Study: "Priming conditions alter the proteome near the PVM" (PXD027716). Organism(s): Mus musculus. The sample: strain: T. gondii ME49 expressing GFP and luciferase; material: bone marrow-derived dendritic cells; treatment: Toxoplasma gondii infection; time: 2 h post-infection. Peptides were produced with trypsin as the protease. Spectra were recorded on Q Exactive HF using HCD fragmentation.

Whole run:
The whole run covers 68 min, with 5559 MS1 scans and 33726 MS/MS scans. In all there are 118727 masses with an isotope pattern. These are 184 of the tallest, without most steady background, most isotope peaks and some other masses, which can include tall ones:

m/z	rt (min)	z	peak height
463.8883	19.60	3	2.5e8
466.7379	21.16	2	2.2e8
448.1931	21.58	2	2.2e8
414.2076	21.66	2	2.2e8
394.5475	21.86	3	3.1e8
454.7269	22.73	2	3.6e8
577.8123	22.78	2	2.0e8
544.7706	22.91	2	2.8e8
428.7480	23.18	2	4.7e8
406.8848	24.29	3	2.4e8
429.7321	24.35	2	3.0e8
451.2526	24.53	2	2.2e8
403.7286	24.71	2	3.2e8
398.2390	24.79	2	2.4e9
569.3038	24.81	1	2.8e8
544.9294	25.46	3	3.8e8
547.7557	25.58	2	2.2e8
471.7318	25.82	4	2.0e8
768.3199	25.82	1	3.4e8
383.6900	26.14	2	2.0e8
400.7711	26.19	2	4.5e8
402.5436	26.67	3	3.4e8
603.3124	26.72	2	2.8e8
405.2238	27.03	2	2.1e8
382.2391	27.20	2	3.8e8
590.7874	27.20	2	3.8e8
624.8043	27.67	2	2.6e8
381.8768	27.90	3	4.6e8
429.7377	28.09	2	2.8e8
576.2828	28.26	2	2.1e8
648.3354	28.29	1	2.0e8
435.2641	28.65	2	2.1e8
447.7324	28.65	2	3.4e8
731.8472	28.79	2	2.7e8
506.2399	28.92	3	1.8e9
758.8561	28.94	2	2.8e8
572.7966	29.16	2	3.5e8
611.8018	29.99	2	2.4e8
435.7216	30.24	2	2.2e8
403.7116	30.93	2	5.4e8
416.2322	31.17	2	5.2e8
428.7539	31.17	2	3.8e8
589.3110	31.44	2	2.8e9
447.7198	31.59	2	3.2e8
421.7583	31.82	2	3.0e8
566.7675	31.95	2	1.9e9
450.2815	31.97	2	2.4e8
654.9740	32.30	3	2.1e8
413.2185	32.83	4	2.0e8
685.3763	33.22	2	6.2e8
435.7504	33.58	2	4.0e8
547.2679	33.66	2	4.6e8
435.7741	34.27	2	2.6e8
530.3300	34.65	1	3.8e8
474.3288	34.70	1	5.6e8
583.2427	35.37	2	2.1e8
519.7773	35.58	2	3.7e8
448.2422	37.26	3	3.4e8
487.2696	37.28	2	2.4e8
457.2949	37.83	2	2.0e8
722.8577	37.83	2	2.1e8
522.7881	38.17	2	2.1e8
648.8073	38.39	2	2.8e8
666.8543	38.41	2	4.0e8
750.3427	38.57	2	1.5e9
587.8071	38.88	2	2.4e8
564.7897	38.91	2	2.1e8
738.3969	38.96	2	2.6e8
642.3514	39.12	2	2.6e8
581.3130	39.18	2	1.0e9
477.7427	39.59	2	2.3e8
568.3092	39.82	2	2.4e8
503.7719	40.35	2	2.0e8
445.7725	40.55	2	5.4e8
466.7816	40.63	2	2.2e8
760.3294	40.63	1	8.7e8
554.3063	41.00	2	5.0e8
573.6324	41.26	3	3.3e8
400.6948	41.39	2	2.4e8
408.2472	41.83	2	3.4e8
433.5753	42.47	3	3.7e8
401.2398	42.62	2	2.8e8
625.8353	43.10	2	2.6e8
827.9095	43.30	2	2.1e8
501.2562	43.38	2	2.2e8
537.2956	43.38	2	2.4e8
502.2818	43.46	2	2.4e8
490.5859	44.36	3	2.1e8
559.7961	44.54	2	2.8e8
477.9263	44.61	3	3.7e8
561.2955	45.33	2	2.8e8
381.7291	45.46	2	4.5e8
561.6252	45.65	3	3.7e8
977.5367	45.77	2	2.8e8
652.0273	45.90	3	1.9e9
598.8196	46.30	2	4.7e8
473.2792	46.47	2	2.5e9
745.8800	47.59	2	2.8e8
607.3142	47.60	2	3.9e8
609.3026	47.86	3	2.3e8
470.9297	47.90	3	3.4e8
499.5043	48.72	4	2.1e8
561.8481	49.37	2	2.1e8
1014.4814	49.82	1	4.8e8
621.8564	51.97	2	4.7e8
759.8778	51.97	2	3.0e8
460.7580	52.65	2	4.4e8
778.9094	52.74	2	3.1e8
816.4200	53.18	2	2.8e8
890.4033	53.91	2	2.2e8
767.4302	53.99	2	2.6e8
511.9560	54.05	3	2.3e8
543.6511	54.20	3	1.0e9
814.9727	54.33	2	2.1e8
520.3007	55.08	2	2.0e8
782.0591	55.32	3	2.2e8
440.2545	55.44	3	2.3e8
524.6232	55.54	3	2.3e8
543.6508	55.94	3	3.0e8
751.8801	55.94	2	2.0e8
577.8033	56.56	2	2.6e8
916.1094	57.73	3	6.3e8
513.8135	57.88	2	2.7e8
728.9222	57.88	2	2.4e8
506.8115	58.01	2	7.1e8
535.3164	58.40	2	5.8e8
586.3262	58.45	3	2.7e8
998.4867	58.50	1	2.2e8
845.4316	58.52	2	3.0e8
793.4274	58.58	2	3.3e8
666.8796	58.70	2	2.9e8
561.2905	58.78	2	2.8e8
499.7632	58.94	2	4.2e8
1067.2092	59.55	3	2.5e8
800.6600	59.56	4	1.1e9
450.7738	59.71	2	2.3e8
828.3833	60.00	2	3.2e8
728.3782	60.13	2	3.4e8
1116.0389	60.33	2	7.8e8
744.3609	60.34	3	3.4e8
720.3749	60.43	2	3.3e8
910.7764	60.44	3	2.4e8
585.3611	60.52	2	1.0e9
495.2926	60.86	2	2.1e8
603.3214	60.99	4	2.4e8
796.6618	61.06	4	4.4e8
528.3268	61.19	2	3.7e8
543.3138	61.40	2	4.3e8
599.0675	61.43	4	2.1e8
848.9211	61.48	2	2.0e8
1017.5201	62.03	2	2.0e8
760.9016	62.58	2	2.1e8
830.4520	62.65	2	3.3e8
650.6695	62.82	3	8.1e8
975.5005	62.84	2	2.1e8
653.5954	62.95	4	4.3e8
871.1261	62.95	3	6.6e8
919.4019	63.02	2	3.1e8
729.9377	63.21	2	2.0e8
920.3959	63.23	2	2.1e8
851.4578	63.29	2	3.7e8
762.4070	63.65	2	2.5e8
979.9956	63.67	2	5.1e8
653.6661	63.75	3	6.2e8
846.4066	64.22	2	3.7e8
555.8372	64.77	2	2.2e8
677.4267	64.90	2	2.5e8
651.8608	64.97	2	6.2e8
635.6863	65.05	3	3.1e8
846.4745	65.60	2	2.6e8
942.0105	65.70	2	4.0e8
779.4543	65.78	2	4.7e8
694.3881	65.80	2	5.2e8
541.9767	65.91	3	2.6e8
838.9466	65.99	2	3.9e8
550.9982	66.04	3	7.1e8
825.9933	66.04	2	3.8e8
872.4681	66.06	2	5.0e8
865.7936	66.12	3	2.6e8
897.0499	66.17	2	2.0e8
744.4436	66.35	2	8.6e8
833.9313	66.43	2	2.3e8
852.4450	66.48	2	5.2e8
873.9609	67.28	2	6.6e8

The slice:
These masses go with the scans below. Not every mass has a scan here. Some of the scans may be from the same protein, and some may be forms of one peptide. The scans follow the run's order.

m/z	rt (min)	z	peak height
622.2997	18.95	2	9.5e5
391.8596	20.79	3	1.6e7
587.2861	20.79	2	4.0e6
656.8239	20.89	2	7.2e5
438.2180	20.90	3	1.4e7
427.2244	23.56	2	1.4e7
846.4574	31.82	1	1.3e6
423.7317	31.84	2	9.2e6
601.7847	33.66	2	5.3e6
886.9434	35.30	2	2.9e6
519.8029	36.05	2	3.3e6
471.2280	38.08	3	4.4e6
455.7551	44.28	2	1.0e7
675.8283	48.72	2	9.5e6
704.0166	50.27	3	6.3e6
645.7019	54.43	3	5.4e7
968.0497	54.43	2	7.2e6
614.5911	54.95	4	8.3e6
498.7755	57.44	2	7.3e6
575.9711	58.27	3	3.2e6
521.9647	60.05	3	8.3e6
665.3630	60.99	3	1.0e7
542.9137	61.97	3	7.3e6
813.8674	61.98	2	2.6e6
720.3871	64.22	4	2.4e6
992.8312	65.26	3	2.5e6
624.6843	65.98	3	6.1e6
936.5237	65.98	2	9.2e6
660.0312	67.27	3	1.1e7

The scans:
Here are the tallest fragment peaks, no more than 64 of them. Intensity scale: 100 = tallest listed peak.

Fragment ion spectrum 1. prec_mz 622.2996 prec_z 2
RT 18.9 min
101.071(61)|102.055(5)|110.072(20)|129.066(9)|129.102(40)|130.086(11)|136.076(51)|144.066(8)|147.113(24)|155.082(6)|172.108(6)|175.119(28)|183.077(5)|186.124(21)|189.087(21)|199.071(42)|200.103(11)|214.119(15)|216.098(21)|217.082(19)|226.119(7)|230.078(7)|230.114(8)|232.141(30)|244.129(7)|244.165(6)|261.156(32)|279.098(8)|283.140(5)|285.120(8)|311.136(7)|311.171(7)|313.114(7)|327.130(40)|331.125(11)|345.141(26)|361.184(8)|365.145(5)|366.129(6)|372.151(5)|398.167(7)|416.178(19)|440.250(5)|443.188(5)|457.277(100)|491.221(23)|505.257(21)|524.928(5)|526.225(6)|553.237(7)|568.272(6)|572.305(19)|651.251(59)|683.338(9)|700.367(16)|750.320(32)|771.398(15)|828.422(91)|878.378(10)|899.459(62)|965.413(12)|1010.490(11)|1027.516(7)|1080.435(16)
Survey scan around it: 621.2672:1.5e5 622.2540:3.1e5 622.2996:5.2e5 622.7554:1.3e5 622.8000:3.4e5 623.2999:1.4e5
Explained peaks:
  101.07 immonium Q
  129.07 int AG
  129.10 y1-H2O
  130.09 y1-NH3
  147.11 y1
  172.11 int QA-CO
  186.12 int VN-CO
  189.09 a2
  199.07 b2-H2O
  200.10 int QA
  214.12 int VN
  217.08 b2
  230.11 int TQ
  244.13 y2-NH3
  261.16 y2
  311.17 int PVN
  327.13 b3-H2O
  345.14 b3
  372.15 int GAQD
  398.17 b4-H2O
  416.18 b4
  440.25 y4-NH3
  457.28 y4
  505.26 y10-H2O++
  526.23 b6-H2O
  572.31 y5
  683.34 y6-NH3
  700.37 y6
  771.40 y7
  828.42 y8
  899.46 y9
  1010.49 y10-NH3
  1027.52 y10
Proposed sequence: DTQAGAQDPVNK
Match probability: 99%
Next best: -
Source protein: DENN domain-containing protein 4C (Dennd4c, A6H8H2)

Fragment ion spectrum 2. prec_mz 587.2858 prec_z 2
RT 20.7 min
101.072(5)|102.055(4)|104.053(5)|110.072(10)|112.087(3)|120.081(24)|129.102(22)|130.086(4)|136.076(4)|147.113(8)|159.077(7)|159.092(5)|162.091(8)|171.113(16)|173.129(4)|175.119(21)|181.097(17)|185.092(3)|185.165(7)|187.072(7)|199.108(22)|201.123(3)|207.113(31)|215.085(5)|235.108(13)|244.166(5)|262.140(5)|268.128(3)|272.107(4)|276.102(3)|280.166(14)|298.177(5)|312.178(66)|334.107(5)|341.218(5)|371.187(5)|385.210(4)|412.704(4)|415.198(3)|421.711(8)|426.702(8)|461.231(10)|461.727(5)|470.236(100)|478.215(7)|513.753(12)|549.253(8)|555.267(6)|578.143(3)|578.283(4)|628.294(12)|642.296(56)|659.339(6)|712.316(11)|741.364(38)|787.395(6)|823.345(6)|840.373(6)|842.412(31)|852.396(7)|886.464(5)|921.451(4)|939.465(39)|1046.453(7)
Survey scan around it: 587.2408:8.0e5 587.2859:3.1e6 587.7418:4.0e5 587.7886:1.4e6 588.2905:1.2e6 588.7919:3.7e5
Explained peaks:
  101.07 immonium Q
  110.07 immonium H
  112.09 immonium R-NH3
  120.08 immonium F
  171.11 int PT-CO
  173.13 int TV-CO
  175.12 y1
  181.10 int PT-H2O
  185.09 int SP
  199.11 int PT
  201.12 int TV
  207.11 a2
  235.11 b2
  280.17 int PTV-H2O
  298.18 int PTV
  312.18 y2
  371.19 y6++
  385.21 int SPTV
  412.70 y7-H2O++
  415.20 b4-H2O
  421.71 y7++
  461.23 y8-H2O++
  461.73 y8-NH3++
  470.24 y8++
  513.75 y9++
  555.27 y4
  578.28 prec-H2O++
  628.29 int PTVSQD
  642.30 y5
  741.36 y6
  842.41 y7
  921.45 y8-H2O
  939.47 y8
Proposed sequence: FSPTVSQDHR
Match probability: 99%
Next best: -
Source protein: E3 ubiquitin-protein ligase RNF213 (Rnf213, E9Q555)

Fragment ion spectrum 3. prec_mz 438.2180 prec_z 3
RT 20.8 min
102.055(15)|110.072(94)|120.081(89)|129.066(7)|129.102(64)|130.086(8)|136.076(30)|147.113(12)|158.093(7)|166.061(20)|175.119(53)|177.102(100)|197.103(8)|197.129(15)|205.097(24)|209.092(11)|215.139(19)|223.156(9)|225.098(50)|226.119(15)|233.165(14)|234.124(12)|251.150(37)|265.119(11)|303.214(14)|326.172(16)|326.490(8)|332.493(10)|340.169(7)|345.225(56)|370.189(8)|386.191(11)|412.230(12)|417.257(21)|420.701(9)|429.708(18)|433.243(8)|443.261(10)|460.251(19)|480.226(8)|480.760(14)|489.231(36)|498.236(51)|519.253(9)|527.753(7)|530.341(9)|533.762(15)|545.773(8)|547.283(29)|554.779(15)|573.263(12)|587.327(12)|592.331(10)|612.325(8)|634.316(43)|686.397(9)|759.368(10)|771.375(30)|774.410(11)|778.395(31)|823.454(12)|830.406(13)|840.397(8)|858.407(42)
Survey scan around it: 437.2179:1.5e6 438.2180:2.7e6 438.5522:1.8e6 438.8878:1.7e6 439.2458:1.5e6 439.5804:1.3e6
Explained peaks:
  110.07 immonium H
  120.08 immonium F
  158.09 y1-NH3
  175.12 y1
  177.10 a2
  197.10 int HS-CO
  205.10 b2
  223.16 int IH-CO
  225.10 int HS
  251.15 int IH
  332.49 y9+++
  340.17 b6++
  345.23 y3
  370.19 y10+++
  386.19 y7++
  420.70 y8-H2O++
  429.71 y8++
  460.25 y4
  489.23 y9-H2O++
  498.24 y9++
  545.77 y10-H2O++
  547.28 y5
  554.78 y10++
  634.32 y6
  771.38 y7
  840.40 y8-H2O
  858.41 y8
Proposed sequence: GFIHSHSSDGLR
Match probability: 99%
Next best: -
Source protein: E3 ubiquitin-protein ligase RNF213 (Rnf213, E9Q555)

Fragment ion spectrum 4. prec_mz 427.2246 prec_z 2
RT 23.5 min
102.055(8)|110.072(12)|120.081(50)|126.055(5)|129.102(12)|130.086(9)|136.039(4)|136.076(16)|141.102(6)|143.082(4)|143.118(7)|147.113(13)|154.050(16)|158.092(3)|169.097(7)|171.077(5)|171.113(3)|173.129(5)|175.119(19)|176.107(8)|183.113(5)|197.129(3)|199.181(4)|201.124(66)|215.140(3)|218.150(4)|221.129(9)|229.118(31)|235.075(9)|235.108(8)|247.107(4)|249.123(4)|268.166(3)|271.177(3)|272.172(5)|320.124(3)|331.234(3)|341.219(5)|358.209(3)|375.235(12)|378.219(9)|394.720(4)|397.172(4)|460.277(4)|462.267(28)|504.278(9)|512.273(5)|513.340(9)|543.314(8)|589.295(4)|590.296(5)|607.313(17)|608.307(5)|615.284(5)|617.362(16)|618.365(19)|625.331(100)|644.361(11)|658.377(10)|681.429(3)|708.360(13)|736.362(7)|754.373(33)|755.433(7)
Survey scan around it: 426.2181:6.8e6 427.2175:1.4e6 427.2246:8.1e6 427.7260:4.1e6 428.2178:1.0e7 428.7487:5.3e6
Explained peaks:
  102.06 immonium E
  136.08 immonium Y
  158.09 y1-NH3
  175.12 y1
  201.12 a2
  229.12 b2
  271.18 y2-NH3
  358.21 y3-NH3
  375.24 y3
  462.27 y4
  608.31 y5-NH3
  625.33 y5
  736.36 y6-H2O
  754.37 y6
Proposed sequence: VEYSSIR
Match probability: 99%
Next best: -
Source protein: E3 ubiquitin-protein ligase RNF213 (Rnf213, E9Q555)
Looks chimeric with: FTM[+15.9949]ELAK/2 at m/z 428.22, with y1 147.11, y2 218.15, b2 249.12, y3 331.23, y4 460.28, y5 607.31, y6 708.36

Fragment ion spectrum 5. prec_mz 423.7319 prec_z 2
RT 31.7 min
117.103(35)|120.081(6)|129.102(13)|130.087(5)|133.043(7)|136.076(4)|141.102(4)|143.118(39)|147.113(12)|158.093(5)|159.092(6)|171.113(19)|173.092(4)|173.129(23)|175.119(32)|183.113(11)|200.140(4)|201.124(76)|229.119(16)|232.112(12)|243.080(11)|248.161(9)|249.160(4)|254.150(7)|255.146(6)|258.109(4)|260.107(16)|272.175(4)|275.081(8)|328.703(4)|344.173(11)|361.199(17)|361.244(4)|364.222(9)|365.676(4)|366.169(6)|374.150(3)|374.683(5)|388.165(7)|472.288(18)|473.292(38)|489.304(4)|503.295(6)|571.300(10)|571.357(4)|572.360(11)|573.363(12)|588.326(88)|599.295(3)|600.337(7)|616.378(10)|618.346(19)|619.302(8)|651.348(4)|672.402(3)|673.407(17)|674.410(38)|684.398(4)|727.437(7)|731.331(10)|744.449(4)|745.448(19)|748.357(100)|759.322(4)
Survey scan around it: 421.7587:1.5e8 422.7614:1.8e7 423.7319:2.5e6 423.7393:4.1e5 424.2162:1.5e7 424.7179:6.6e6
Explained peaks:
  129.10 y1-H2O
  130.09 y1-NH3
  147.11 y1
  201.12 a2
  229.12 b2
  248.16 y2
  361.24 y3
  489.30 y4
  600.34 y5-H2O
  618.35 y5
Proposed sequence: DLEQLTK
Match probability: 98%
Next best: -
Source protein: E3 ubiquitin-protein ligase RNF213 (Rnf213, E9Q555)

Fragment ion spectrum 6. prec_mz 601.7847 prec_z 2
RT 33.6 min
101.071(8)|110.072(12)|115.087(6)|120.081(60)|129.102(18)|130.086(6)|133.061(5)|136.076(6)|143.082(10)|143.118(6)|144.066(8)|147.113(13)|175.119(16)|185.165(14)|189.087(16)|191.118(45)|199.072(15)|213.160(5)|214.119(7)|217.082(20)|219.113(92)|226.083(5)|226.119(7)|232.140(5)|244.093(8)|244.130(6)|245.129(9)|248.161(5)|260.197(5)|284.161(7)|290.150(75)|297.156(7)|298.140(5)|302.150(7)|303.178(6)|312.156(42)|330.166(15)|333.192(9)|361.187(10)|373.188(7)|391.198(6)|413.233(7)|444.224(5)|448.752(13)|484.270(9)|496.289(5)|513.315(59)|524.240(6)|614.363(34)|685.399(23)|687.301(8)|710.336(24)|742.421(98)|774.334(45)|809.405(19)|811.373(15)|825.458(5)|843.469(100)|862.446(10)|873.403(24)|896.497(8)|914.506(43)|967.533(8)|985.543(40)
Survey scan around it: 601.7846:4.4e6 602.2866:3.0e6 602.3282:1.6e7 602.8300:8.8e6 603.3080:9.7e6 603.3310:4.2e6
Explained peaks:
  129.10 y1-H2O
  130.09 y1-NH3
  136.08 immonium Y
  147.11 y1
  189.09 a2
  199.07 b2-H2O
  217.08 b2
  248.16 y2
  312.16 b3-H2O
  330.17 b3
  524.24 y4
  687.30 y5
  710.34 y6-CH4SO
  774.33 y6
  809.41 y7-CH4SO
  873.40 y7
Proposed sequence: DTLVSYM[+15.9949]ETK
Match probability: 99%
Next best: -
Source protein: E3 ubiquitin-protein ligase RNF213 (Rnf213, E9Q555)
Looks chimeric with: FAAATGATPIAGR/2 at m/z 602.33, with y1 175.12, b2 219.11, y2 232.14, b3 290.15, y3 303.18, b4 361.19, y5 513.32, y6 614.36, y7 685.40, y8 742.42, y9 843.47, y10 914.51, y11 985.54

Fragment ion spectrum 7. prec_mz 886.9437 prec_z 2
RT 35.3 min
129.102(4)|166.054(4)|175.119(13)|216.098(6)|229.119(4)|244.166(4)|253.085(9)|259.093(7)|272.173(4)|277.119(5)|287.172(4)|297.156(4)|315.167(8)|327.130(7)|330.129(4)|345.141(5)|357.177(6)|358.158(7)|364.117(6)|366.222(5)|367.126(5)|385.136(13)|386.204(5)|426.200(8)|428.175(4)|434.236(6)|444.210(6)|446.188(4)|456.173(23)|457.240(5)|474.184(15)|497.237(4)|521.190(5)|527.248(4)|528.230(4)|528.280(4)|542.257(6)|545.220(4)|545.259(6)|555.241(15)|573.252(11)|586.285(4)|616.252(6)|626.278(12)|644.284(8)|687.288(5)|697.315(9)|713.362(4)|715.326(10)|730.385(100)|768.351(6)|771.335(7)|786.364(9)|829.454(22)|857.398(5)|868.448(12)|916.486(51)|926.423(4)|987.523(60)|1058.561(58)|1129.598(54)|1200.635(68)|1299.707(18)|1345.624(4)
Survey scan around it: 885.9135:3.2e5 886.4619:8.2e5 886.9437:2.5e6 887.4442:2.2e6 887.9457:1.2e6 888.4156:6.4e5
Explained peaks:
  175.12 y1
  216.10 int QS
  259.09 b2
  297.16 int PAQ
  315.17 int SGAV
  345.14 int ESGA
  385.14 b4-H2O
  434.24 y4
  446.19 a5
  456.17 b5-H2O
  474.18 b5
  545.26 a6
  555.24 b6-H2O
  573.25 b6
  626.28 b7-H2O
  644.28 b7
  697.32 b8-H2O
  713.36 y7-NH3
  715.33 b8
  730.39 y7
  768.35 b9-H2O
  786.36 b9
  829.45 y8
  857.40 b10
  916.49 y9
  926.42 b11-H2O
  987.52 y10
  1058.56 y11
  1129.60 y12
  1200.64 y13
  1299.71 y14
Proposed sequence: EESGAVAAAASVPAQSTAR
Match probability: 99%
Next best: -
Source protein: Apoptosis-associated speck-like protein containing a CARD (Pycard, Q9EPB4)

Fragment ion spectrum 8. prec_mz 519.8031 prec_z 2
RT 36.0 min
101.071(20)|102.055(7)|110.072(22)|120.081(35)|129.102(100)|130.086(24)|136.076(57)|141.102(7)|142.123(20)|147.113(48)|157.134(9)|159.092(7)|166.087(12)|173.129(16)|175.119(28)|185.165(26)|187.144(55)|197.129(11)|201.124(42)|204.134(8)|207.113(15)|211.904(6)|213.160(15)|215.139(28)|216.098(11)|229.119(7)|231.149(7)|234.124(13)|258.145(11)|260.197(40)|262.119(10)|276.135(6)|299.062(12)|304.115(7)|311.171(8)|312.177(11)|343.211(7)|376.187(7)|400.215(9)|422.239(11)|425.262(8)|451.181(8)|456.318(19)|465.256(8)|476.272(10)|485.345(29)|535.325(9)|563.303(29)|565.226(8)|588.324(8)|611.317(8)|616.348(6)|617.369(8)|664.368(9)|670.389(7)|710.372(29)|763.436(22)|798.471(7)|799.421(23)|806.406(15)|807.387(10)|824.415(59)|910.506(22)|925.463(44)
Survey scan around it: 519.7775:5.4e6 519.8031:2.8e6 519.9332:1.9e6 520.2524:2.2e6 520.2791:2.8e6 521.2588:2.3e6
Explained peaks:
  101.07 immonium Q
  102.06 immonium E
  120.08 immonium F
  129.10 y1-H2O
  130.09 y1-NH3
  147.11 y1
  258.15 y2-NH3
  422.24 y3
  535.33 y4
  617.37 b5
  664.37 y5
  763.44 y6
  910.51 y7
Proposed sequence: KFVEIFQK
Match probability: 99%
Next best: -
Source protein: E3 ubiquitin-protein ligase RNF213 (Rnf213, E9Q555)
Looks chimeric with: ITNFSTDIK/2 at m/z 519.78, with b2 215.14, y2 260.20, y4 476.27, y5 563.30, y6 710.37, y7 824.42, y8 925.46

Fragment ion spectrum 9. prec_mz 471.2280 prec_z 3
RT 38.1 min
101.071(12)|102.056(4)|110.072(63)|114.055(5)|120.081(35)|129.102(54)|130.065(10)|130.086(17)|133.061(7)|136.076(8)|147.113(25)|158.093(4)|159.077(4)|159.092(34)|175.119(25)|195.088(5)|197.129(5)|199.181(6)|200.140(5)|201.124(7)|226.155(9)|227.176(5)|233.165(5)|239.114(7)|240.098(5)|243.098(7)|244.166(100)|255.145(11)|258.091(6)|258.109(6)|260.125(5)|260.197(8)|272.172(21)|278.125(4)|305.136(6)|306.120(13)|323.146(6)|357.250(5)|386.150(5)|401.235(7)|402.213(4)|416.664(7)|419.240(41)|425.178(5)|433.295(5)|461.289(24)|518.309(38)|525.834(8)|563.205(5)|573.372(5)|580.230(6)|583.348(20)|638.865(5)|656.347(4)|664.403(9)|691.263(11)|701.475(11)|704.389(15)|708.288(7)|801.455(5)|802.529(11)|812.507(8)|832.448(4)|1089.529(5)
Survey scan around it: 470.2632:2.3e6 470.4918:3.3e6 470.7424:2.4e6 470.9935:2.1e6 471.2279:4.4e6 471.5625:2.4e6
Explained peaks:
  101.07 a1
  110.07 immonium H
  120.08 immonium F
  158.09 a2
  159.09 immonium W
  175.12 y1
  195.09 int GH
  255.15 y2-NH3
  258.09 int PC[+57.0215]
  272.17 y2
  305.14 b3-H2O
  306.12 b3-NH3
  323.15 b3
  386.15 int PC[+57.0215]Q
  402.21 y3-NH3
  419.24 y3
  518.31 y4
  563.21 b5-NH3
  580.23 b5
  691.26 b6-NH3
  704.39 y5
  708.29 b6
  832.45 y6
  1089.53 y8
Proposed sequence: QGHPC[+57.0215]QWVFPR
Match probability: 99%
Next best: -
Source protein: E3 ubiquitin-protein ligase RNF213 (Rnf213, E9Q555)

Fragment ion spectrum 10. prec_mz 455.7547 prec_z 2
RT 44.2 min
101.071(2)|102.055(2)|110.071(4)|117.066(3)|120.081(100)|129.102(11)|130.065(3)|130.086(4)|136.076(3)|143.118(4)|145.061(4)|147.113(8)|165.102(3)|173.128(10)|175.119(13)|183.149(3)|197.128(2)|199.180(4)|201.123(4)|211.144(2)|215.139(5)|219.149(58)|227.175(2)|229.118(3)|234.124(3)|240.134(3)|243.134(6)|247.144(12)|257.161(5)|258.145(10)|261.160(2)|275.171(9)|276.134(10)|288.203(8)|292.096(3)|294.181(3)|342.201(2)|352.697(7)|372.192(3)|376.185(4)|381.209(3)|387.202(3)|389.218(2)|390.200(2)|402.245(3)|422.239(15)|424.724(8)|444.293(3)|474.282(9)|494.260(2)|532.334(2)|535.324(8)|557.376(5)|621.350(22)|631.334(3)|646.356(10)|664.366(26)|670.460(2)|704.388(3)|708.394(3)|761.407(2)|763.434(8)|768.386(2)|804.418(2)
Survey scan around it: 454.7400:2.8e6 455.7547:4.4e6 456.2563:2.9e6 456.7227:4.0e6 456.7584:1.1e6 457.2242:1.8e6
Compared with scan 8, this peptide measures about 128.10 Da lighter. The peaks in common include scan 8's y1, y3, y4, y5 and y6.
Explained peaks:
  101.07 immonium Q
  102.06 immonium E
  120.08 immonium F
  129.10 y1-H2O
  130.09 y1-NH3
  147.11 y1
  201.12 int VE-CO
  215.14 int EI-CO
  219.15 a2
  229.12 int VE
  243.13 int EI
  247.14 b2
  257.16 y2-H2O
  258.15 y2-NH3
  261.16 int IF
  275.17 y2
  276.13 int FQ
  342.20 int VEI
  372.19 int EIF-H2O
  376.19 b3
  389.22 int IFQ
  390.20 int EIF
  422.24 y3
  535.32 y4
  646.36 y5-H2O
  664.37 y5
  763.43 y6
Proposed sequence: FVEIFQK
Match probability: 99%
Next best: -
Source protein: E3 ubiquitin-protein ligase RNF213 (Rnf213, E9Q555)
Looks chimeric with: SGM[+15.9949]FWLR/2 at m/z 456.72, with b2 145.06, y1 175.12, y2 288.20, b3 292.10, y3 474.28, y4 621.35, y5 768.39

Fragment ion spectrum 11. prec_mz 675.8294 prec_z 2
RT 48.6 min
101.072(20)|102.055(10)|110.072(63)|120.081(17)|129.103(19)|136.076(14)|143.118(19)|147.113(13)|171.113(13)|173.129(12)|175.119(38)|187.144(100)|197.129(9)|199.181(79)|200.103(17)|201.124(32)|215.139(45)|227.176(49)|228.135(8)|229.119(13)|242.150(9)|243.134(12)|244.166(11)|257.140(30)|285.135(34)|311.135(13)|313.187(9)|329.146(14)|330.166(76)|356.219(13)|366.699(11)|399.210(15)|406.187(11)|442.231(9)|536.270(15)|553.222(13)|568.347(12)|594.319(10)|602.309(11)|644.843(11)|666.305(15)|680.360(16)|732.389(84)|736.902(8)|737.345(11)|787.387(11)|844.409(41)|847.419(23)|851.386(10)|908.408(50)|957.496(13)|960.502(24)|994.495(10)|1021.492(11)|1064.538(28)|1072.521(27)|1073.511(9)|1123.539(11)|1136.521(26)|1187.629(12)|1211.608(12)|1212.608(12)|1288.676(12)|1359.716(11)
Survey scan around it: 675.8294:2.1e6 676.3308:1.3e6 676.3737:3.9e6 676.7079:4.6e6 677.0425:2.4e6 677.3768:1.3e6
Explained peaks:
  175.12 y1
  187.14 a2
  197.13 b2-H2O
  215.14 b2
  330.17 b3
  406.19 y3
  553.22 y4
  602.31 y5-CH4SO
  666.31 y5
  737.35 y6
  787.39 y7-CH4SO
  844.41 y8-CH4SO
  851.39 y7
  908.41 y8
  957.50 y9-CH4SO
  1021.49 y9
  1072.52 y10-CH4SO
  1136.52 y10
Proposed sequence: TLDIGNALM[+15.9949]AC[+57.0215]R
Match probability: 99%
Next best: -
Source protein: E3 ubiquitin-protein ligase RNF213 (Rnf213, E9Q555)
Looks chimeric with: LLEAQIATGGIIDPVHSHR/3 at m/z 676.37, with b2 227.18, b3 356.22, y3 399.21, y4 536.27, y6 732.39, y7 847.42, y8 960.50, y11 1187.63, y12 1288.68, y13 1359.72

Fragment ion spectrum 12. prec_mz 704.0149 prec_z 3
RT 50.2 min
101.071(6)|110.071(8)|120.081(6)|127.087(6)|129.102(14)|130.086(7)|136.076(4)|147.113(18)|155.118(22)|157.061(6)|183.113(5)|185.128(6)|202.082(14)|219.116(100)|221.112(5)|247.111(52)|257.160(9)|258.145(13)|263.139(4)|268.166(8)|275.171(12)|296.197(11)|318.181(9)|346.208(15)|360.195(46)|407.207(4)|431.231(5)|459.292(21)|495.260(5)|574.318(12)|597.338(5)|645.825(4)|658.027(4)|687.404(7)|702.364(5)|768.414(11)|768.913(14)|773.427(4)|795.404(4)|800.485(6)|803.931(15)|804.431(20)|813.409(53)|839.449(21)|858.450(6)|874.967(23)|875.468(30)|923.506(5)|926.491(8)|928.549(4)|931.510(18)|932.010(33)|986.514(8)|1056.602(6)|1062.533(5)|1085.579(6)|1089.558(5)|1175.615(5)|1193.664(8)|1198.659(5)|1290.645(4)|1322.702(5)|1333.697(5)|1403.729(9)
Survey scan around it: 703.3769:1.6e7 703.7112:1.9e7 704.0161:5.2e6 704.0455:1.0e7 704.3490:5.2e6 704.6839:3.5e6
Explained peaks:
  101.07 immonium Q
  110.07 immonium H
  120.08 immonium F
  129.10 y1-H2O
  130.09 y1-NH3
  147.11 y1
  202.08 b2
  773.43 y13++
  858.45 y7
  986.51 y8
  1085.58 y9
  1198.66 y10
Proposed sequence: SNSEM[+15.9949]SFILVQSHM[+15.9949]NLLK
Match probability: 90%
Next best: -
Source protein: E3 ubiquitin-protein ligase RNF213 (Rnf213, E9Q555)
Looks chimeric with: M[+15.9949]VLAAAGGVEHQQLLDLAQK/3 at m/z 703.38, with b2 247.11, y2 275.17, y3 346.21, b3 360.20, b4 431.23, y4 459.29, y5 574.32, y6 687.40, y7 800.49, y8 928.55, y9 1056.60, y10 1193.66, y11 1322.70

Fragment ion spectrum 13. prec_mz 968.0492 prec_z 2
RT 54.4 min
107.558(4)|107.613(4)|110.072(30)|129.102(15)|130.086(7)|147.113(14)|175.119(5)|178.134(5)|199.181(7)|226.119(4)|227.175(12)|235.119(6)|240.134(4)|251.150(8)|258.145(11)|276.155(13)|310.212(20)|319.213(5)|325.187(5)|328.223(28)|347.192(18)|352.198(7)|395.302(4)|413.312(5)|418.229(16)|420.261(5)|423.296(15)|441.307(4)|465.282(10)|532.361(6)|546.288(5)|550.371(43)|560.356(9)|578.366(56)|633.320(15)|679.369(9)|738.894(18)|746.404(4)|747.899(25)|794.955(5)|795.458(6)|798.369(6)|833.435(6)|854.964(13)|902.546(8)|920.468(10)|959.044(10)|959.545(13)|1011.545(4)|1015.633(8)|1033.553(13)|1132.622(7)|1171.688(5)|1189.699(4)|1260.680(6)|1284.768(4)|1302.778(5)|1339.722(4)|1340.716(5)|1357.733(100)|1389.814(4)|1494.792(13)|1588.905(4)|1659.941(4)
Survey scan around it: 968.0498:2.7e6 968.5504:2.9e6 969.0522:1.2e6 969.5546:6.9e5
Explained peaks:
  110.07 immonium H
  129.10 y1-H2O
  130.09 y1-NH3
  147.11 y1
  199.18 a2
  226.12 int PQ
  227.18 b2
  235.12 int HP
  251.15 int IH
  258.15 y2-H2O
  276.16 y2
  310.21 b3-H2O
  325.19 int PQV
  328.22 b3
  347.19 y3
  352.20 int TIH
  413.31 a4
  418.23 y4
  423.30 b4-H2O
  441.31 b4
  465.28 int LTIH
  546.29 y5
  550.37 a5
  560.36 b5-H2O
  578.37 b5
  633.32 y6
  679.37 y13++
  738.89 y14-H2O++
  746.40 y7
  747.90 y14++
  794.96 b15++
  795.46 b15++ M+1
  833.44 y8
  854.96 y16++
  902.55 b8
  920.47 y9
  959.04 prec-H2O++
  959.55 prec-H2O++ M+1
  1015.63 b9
  1033.55 y10
  1132.62 y11
  1171.69 b11-H2O
  1189.70 b11
  1260.68 y12
  1284.77 b12-H2O
  1302.78 b12
  1339.72 y13-H2O
  1340.72 y13-NH3
  1357.73 y13
  1389.81 b13
  1494.79 y14
  1588.91 b15
  1659.94 b16
Proposed sequence: ILTIHPQVLSSLSQAAEK
Match probability: 99%
Next best: -
Source protein: E3 ubiquitin-protein ligase RNF213 (Rnf213, E9Q555)

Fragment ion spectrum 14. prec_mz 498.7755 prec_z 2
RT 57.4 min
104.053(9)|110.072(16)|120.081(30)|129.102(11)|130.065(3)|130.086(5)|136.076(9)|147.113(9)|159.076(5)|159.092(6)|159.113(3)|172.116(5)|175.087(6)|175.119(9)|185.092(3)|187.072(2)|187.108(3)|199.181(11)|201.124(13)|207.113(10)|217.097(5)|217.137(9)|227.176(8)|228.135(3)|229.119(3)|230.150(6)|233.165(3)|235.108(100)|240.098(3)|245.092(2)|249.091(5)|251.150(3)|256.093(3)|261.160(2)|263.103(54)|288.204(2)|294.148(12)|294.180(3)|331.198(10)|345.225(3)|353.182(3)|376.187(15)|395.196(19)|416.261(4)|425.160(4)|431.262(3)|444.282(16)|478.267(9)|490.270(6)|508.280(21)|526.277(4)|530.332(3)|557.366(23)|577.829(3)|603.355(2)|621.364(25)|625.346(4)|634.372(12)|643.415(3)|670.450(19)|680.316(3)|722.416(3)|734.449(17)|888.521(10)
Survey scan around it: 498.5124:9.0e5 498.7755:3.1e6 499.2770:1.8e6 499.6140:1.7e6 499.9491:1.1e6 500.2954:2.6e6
Explained peaks:
  104.05 immonium M
  120.08 immonium F
  129.10 y1-H2O
  130.09 y1-NH3
  147.11 y1
  199.18 int LL-CO
  227.18 int LL
  230.15 y2-CH4SO
  233.17 int FL-CO
  235.11 a2
  245.09 b2-H2O
  249.09 int TM[+15.9949]
  261.16 int FL
  263.10 b2
  294.15 y2
  331.20 y3-CH4SO
  376.19 b3
  395.20 y3
  444.28 y4-CH4SO
  490.27 y4-H2O
  508.28 y4
  557.37 y5-CH4SO
  603.36 y5-H2O
  621.36 y5
  670.45 y6-CH4SO
  734.45 y6
Proposed sequence: DFLLLTM[+15.9949]K
Match probability: 99%
Next best: -
Source protein: E3 ubiquitin-protein ligase RNF213 (Rnf213, E9Q555)

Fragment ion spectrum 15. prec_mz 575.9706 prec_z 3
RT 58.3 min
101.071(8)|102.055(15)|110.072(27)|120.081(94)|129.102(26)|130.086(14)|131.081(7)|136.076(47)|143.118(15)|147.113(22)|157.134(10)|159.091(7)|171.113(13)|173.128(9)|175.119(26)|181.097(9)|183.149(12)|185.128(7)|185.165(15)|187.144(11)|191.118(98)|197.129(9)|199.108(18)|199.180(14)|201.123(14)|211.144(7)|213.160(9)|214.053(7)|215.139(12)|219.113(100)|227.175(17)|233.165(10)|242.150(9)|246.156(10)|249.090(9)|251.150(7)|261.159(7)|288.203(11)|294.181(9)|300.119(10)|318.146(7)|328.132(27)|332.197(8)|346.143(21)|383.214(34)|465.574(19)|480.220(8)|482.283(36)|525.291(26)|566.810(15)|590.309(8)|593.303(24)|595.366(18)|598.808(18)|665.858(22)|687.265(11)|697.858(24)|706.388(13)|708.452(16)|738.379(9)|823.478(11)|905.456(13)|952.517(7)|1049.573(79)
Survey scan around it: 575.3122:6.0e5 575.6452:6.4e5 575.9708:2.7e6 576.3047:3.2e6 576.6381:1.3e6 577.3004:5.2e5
Explained peaks:
  102.06 immonium E
  110.07 immonium H
  120.08 immonium F
  171.11 int PT-CO
  175.12 y1
  181.10 int PT-H2O
  183.15 int LP-CO
  185.17 int LV-CO
  191.12 a2
  199.11 int PT
  199.18 int LL-CO
  211.14 int LP
  213.16 int LV
  219.11 b2
  227.18 int LL
  233.17 int FL-CO
  246.16 y2
  249.09 int TM[+15.9949]
  261.16 int FL
  328.13 int PTM[+15.9949]-H2O
  332.20 b3
  346.14 int PTM[+15.9949]
  383.21 y3
  465.57 y12+++
  482.28 y4
  525.29 y9++
  566.81 y10-CH4SO++
  595.37 y5
  598.81 y10++
  665.86 y12-CH4SO++
  687.27 int PTM[+15.9949]PED
  697.86 y12++
  708.45 y6
  823.48 y7
  952.52 y8
  1049.57 y9
Proposed sequence: AFLPTM[+15.9949]PEDLLVHAR
Match probability: 98%
Next best: -
Source protein: E3 ubiquitin-protein ligase RNF213 (Rnf213, E9Q555)

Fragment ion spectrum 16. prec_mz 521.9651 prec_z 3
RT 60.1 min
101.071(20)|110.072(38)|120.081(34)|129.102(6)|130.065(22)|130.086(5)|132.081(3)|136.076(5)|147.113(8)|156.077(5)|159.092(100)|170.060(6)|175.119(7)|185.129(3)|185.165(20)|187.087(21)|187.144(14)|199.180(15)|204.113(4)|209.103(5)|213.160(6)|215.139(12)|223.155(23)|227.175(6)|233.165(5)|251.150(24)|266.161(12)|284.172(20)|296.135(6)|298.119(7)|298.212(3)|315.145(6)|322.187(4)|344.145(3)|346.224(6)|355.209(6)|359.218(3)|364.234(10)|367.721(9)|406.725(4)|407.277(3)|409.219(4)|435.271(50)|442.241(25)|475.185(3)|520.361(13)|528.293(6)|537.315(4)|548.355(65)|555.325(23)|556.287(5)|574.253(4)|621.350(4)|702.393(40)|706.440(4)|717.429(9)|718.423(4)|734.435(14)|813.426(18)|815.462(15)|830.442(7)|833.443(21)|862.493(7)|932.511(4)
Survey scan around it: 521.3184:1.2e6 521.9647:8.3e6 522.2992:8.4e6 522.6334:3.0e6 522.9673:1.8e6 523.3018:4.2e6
Explained peaks:
  101.07 immonium Q
  110.07 immonium H
  120.08 immonium F
  129.10 y1-H2O
  130.09 y1-NH3
  147.11 y1
  159.09 immonium W
  185.13 int IA
  199.18 int II-CO
  209.10 int AH
  223.16 a2
  227.18 int II
  251.15 b2
  266.16 y2-H2O
  284.17 y2
  296.14 int SAH
  298.21 int IIA
  315.15 int WQ
  346.22 b3-H2O
  355.21 y3
  364.23 b3
  367.72 b6++
  406.73 y7-H2O++
  407.28 a4
  409.22 int LSAH
  435.27 b4
  442.24 y4
  520.36 a5
  537.32 y5-H2O
  548.36 b5
  555.33 y5
  702.39 y6
  706.44 a6
  734.44 b6
  813.43 y7-NH3
  862.49 b7
Proposed sequence: HIIALWQFLSAHK
Match probability: 99%
Next best: -
Source protein: E3 ubiquitin-protein ligase RNF213 (Rnf213, E9Q555)

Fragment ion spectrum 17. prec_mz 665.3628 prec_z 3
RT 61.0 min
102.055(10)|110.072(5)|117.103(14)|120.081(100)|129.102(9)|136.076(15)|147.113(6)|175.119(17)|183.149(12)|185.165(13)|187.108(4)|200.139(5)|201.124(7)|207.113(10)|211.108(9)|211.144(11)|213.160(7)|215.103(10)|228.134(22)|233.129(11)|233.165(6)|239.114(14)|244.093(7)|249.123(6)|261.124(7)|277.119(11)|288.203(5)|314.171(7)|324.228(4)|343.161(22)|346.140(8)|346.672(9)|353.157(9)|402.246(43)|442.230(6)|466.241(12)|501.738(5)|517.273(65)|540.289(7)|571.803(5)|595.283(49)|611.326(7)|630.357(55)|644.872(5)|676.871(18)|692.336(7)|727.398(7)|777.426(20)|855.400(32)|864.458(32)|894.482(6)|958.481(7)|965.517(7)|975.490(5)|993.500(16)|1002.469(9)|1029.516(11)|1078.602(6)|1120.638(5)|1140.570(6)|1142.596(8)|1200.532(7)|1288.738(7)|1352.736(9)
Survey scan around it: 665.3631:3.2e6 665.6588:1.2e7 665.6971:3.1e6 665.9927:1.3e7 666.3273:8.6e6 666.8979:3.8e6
Explained peaks:
  110.07 immonium H
  175.12 y1
  200.14 a2
  211.11 b2-NH3
  228.13 b2
  343.16 b3
  442.23 b4
  540.29 y4
  571.80 y10++
  611.33 y5
  644.87 y12-CH4SO++
  676.87 y12++
  727.40 y13++
  894.48 y8-CH4SO
  958.48 y8
  965.52 y9-CH4SO
  1029.52 y9
  1078.60 y10-CH4SO
  1142.60 y10
  1288.74 y12-CH4SO
  1352.74 y12
Proposed sequence: VQDVVTPILASM[+15.9949]IAHIDR
Match probability: 99%
Next best: -
Source protein: E3 ubiquitin-protein ligase RNF213 (Rnf213, E9Q555)

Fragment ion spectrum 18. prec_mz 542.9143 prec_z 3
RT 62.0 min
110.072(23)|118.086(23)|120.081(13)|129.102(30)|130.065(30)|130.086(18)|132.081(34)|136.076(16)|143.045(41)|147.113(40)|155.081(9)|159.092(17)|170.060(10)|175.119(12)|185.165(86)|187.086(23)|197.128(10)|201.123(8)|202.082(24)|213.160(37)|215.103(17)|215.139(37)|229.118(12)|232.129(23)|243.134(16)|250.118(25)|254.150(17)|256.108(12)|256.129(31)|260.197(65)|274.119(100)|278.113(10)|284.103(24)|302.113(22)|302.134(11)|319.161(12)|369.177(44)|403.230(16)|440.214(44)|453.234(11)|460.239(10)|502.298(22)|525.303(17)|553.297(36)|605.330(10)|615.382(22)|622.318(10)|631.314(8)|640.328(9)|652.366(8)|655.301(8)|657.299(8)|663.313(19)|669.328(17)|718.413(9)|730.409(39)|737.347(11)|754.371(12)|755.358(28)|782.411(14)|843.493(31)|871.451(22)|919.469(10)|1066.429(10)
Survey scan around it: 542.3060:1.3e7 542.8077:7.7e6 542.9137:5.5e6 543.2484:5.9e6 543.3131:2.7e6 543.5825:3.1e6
Explained peaks:
  110.07 immonium H
  120.08 immonium F
  129.10 y1-H2O
  130.09 y1-NH3
  136.08 immonium Y
  147.11 y1
  159.09 immonium W
  260.20 y2
  274.12 a2
  284.10 b2-H2O
  302.11 b2
  460.24 y7++
  605.33 y5-CH4SO
  631.31 y10-CH4SO++
  663.31 y10++
  669.33 y5
  718.41 y6-CH4SO
  782.41 y6
  919.47 y7
Proposed sequence: DWNYEHLFM[+15.9949]DIK
Match probability: 99%
Next best: -
Source protein: E3 ubiquitin-protein ligase RNF213 (Rnf213, E9Q555)
Looks chimeric with: EIIDLVLDR/2 at m/z 543.31, with y1 175.12, b2 243.13, y3 403.23, y4 502.30, y5 615.38, y6 730.41, y7 843.49

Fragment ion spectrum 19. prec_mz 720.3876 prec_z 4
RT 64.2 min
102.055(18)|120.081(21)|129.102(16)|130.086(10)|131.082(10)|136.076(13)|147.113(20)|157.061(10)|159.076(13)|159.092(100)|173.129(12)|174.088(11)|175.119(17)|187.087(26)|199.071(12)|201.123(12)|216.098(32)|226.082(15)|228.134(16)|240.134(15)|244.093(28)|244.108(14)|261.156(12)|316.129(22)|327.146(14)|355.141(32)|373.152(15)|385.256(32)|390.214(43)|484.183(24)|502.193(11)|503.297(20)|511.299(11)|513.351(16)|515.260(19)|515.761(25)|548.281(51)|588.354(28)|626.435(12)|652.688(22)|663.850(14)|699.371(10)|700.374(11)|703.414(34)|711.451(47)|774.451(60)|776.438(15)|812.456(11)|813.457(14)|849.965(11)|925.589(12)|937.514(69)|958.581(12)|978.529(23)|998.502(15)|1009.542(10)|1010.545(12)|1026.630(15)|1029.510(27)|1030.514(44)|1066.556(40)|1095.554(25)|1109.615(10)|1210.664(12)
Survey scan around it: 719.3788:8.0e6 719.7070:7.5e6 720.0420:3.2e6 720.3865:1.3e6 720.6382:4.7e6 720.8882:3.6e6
Explained peaks:
  102.06 immonium E
  131.08 a2
  159.08 b2
  175.12 y1
  240.13 b3-H2O
  385.26 y3
  513.35 y4
  588.35 y10++
  626.44 y5
Proposed sequence: GTVTEM[+15.9949]AVHVATILLC[+47.9847]GHNQILKPLR
Match probability: 40%
Next best: -
Source protein: E3 ubiquitin-protein ligase RNF213 (Rnf213, E9Q555), if the peptide is right

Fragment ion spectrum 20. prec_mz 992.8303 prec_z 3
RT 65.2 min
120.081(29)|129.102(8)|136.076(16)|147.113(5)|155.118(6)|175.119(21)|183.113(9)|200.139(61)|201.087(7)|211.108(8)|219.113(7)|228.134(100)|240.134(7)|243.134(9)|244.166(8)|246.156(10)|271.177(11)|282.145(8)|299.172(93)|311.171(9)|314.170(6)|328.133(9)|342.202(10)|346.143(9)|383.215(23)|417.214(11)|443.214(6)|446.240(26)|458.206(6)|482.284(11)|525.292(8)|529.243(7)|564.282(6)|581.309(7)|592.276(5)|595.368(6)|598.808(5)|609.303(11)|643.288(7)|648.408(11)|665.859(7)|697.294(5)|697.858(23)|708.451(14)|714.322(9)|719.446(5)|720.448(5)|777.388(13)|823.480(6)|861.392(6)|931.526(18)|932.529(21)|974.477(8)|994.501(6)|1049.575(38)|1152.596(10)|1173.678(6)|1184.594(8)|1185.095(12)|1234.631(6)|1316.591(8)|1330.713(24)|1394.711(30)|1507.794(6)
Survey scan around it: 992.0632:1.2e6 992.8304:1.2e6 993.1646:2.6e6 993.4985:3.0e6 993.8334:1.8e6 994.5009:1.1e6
Relative to scan 15, this peptide measures about 1250.58 Da heavier. Recurring here: that scan's y4, y5, y6, y7, y9, y9++, y10++ and y12++.
Explained peaks:
  120.08 immonium F
  136.08 immonium Y
  175.12 y1
  200.14 a2
  211.11 b2-NH3
  219.11 int AF
  228.13 b2
  246.16 y2
  271.18 a3
  282.15 b3-NH3
  299.17 b3
  311.17 int PVN
  328.13 int PTM[+15.9949]-H2O
  346.14 int PTM[+15.9949]
  383.22 y3
  446.24 b4
  458.21 int PVNM[+15.9949]
  482.28 y4
  525.29 y9++
  529.24 int PVNM[+15.9949]A
  581.31 a5
  592.28 b5-NH3
  595.37 y5
  598.81 y10++
  609.30 b5
  643.29 int PVNM[+15.9949]AN
  665.86 y12-CH4SO++
  697.86 y12++
  708.45 y6
  823.48 y7
  1049.58 y9
  1152.60 y21-CH4SO++
  1184.59 y21++
  1185.10 y21++ M+1
  1330.71 y12-CH4SO
  1394.71 y12
  1507.79 y13
Proposed sequence: NLAFYPVNM[+15.9949]ANAFLPTM[+15.9949]PEDLLVHAR
Match probability: 99%
Next best: -
Source protein: E3 ubiquitin-protein ligase RNF213 (Rnf213, E9Q555)
Looks chimeric with: LLDLENIQIPDAPPPIPK/2 at m/z 992.06, with y1 147.11, y2 244.17, b3 342.20, y6 648.41, y7 719.45, y9 931.53

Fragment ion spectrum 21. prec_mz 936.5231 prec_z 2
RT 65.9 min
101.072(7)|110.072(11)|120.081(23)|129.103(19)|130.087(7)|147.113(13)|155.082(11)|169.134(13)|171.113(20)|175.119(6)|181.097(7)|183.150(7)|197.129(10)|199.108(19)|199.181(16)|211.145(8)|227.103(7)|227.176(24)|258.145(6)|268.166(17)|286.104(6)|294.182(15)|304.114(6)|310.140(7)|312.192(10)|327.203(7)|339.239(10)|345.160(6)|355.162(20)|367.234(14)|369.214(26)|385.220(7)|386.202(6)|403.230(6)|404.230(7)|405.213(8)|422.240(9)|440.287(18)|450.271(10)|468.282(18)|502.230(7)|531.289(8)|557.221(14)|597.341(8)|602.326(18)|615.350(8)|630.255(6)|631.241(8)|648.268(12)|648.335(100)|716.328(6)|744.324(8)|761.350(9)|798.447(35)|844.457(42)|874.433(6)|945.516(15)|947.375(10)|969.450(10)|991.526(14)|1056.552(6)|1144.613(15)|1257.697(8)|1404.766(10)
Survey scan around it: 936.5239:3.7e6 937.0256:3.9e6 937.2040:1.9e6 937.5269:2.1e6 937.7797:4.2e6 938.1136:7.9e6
Explained peaks:
  101.07 immonium Q
  120.08 immonium F
  129.10 y1-H2O
  130.09 y1-NH3
  147.11 y1
  171.11 a2
  181.10 b2-H2O
  199.11 b2
  258.15 y2-NH3
  268.17 int PLG
  294.18 b3-H2O
  312.19 b3
  367.23 int PLGV
  369.21 b4
  385.22 y3-H2O
  386.20 y3-NH3
  403.23 y3
  440.29 a5
  450.27 b5-H2O
  468.28 b5
  531.29 y4
  597.34 b6-H2O
  602.33 y5
  615.35 b6
  798.45 y7
  945.52 y8
  1056.55 y9-NH3
  1144.61 y10
  1257.70 y11
  1404.77 y12
Proposed sequence: TPLGVFLAQFPVAQQQK
Match probability: 99%
Next best: -
Source protein: E3 ubiquitin-protein ligase RNF213 (Rnf213, E9Q555)

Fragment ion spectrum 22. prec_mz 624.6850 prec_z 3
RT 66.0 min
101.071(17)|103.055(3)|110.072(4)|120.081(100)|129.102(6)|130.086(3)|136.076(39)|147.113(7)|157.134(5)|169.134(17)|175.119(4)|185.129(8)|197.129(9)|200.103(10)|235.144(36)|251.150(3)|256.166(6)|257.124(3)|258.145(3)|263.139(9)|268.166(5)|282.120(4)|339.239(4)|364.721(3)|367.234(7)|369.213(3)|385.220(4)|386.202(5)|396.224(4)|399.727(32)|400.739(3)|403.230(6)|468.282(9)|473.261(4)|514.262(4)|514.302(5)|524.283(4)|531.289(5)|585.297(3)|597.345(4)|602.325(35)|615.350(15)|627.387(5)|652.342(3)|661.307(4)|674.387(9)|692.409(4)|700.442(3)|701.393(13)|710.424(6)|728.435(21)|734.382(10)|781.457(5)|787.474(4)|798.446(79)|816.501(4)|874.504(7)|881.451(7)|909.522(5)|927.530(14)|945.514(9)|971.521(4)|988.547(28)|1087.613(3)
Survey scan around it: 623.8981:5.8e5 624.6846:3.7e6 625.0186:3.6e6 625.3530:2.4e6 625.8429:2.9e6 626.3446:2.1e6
Same neutral mass as scan 21, in a different charge state and at about the same time. Recurring here: scan 21's b5, b6, y1, y3, y4, y5, y7 and y8.
Explained peaks:
  101.07 immonium Q
  120.08 immonium F
  129.10 y1-H2O
  130.09 y1-NH3
  147.11 y1
  157.13 int LA-CO
  169.13 int PV-CO
  185.13 int LA
  197.13 int PV
  200.10 int AQ
  257.12 int QQ
  258.15 y2-NH3
  268.17 int PLG
  367.23 int PLGV
  369.21 b4
  385.22 y3-H2O
  386.20 y3-NH3
  396.22 int PVAQ
  399.73 y7++
  403.23 y3
  468.28 b5
  473.26 y8++
  514.26 y4-NH3
  514.30 int PLGVF
  524.28 int PVAQQ
  531.29 y4
  585.30 y5-NH3
  597.35 b6-H2O
  602.33 y5
  615.35 b6
  627.39 int PLGVFL
  652.34 int PVAQQQ
  700.44 a7
  701.39 y6
  710.42 b7-H2O
  728.44 b7
  781.46 b8-H2O
  798.45 y7
  909.52 b9-H2O
  927.53 b9
  945.51 y8
Proposed sequence: TPLGVFLAQFPVAQQQK
Match probability: 99%
Next best: -
Source protein: E3 ubiquitin-protein ligase RNF213 (Rnf213, E9Q555)

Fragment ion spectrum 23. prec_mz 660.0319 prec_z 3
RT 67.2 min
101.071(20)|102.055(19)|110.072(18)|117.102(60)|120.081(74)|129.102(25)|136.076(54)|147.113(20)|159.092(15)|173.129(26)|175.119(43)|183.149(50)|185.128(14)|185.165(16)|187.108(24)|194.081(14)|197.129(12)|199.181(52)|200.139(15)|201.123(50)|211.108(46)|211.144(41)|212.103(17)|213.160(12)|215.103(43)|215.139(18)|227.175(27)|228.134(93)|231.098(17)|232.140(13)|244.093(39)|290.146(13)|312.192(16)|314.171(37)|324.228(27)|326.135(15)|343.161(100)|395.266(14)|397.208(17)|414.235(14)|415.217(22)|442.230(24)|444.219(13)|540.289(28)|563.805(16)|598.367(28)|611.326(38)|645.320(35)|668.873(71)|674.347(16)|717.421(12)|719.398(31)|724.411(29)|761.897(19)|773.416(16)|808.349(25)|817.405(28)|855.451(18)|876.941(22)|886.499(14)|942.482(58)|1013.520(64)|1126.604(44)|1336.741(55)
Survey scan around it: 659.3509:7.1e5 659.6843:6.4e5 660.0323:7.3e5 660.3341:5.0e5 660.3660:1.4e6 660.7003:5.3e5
Compared with scan 17, this peptide measures about 15.99 Da lighter. The peaks in common include that scan's b2, b3, b4, y1, y4 and y5. Moved by the same mass, divided by the ion's charge: scan 17's y8 to 942.48, y9 to 1013.52, y10 to 1126.60, y10++ to 563.81, y12 to 1336.74.
Explained peaks:
  101.07 immonium Q
  110.07 immonium H
  173.13 int VT-CO
  175.12 y1
  183.15 int PI-CO
  185.13 int LA
  187.11 int DV-CO
  199.18 int IL-CO
  200.14 a2
  201.12 int VT
  211.11 b2-NH3
  211.14 int PI
  215.10 int DV
  227.18 int IL
  228.13 b2
  244.09 int QD
  290.15 y2
  312.19 int TPI
  314.17 int DVV
  324.23 int PIL
  326.14 b3-NH3
  343.16 b3
  395.27 int PILA
  414.24 a4
  415.22 int DVVT
  442.23 b4
  540.29 y4
  563.81 y10++
  611.33 y5
  668.87 y12++
  719.40 y13++
  724.41 y6
  855.45 y7
  942.48 y8
  1013.52 y9
  1126.60 y10
  1336.74 y12
Proposed sequence: VQDVVTPILASMIAHIDR
Match probability: 99%
Next best: -
Source protein: E3 ubiquitin-protein ligase RNF213 (Rnf213, E9Q555)

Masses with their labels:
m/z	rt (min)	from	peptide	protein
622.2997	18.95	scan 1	DTQAGAQDPVNK	Dennd4c
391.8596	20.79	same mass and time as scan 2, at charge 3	FSPTVSQDHR	Rnf213
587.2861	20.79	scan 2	FSPTVSQDHR	Rnf213
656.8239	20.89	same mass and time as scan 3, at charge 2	GFIHSHSSDGLR	Rnf213
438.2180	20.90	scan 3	GFIHSHSSDGLR	Rnf213
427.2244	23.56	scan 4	VEYSSIR	Rnf213
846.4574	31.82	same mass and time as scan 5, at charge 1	DLEQLTK	Rnf213
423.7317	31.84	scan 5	DLEQLTK	Rnf213
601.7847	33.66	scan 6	DTLVSYM[+15.9949]ETK	Rnf213
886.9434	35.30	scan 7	EESGAVAAAASVPAQSTAR	Pycard
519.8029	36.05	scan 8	KFVEIFQK	Rnf213
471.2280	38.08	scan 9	QGHPC[+57.0215]QWVFPR	Rnf213
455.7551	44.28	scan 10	FVEIFQK	Rnf213
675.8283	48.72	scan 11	TLDIGNALM[+15.9949]AC[+57.0215]R	Rnf213
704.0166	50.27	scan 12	SNSEM[+15.9949]SFILVQSHM[+15.9949]NLLK	Rnf213
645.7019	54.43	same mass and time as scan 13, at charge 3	ILTIHPQVLSSLSQAAEK	Rnf213
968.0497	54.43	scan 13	ILTIHPQVLSSLSQAAEK	Rnf213
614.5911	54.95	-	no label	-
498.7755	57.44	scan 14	DFLLLTM[+15.9949]K	Rnf213
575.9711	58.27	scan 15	AFLPTM[+15.9949]PEDLLVHAR	Rnf213
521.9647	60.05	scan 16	HIIALWQFLSAHK	Rnf213
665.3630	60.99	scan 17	VQDVVTPILASM[+15.9949]IAHIDR	Rnf213
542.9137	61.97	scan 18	DWNYEHLFM[+15.9949]DIK	Rnf213
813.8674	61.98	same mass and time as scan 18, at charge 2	DWNYEHLFM[+15.9949]DIK	Rnf213
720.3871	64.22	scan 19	GTVTEM[+15.9949]AVHVATILLC[+47.9847]GHNQILKPLR (only a guess)	Rnf213, if the peptide is right
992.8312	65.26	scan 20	NLAFYPVNM[+15.9949]ANAFLPTM[+15.9949]PEDLLVHAR	Rnf213
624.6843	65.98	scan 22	TPLGVFLAQFPVAQQQK	Rnf213
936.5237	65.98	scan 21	TPLGVFLAQFPVAQQQK	Rnf213
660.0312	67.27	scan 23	VQDVVTPILASMIAHIDR	Rnf213

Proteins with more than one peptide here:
- Scans 2, 3, 4, 5, 6, 8, 9, 10, 11, 12, 13, 14, 15, 16, 17, 18, 20, 21, 22 and 23: 18 peptides of E3 ubiquitin-protein ligase RNF213 (Rnf213, E9Q555). These scans cover residues 3574-3591, 3632-3649, 3684-3708, 3716-3723, 3781-3798, 3993-4002, 4247-4257, 4296-4307, 4413-4438, 4570-4576, 4747-4765, 4927-4938, 5017-5029 and 5101-5110 of its 5148 residues. Scan 19 may belong here too.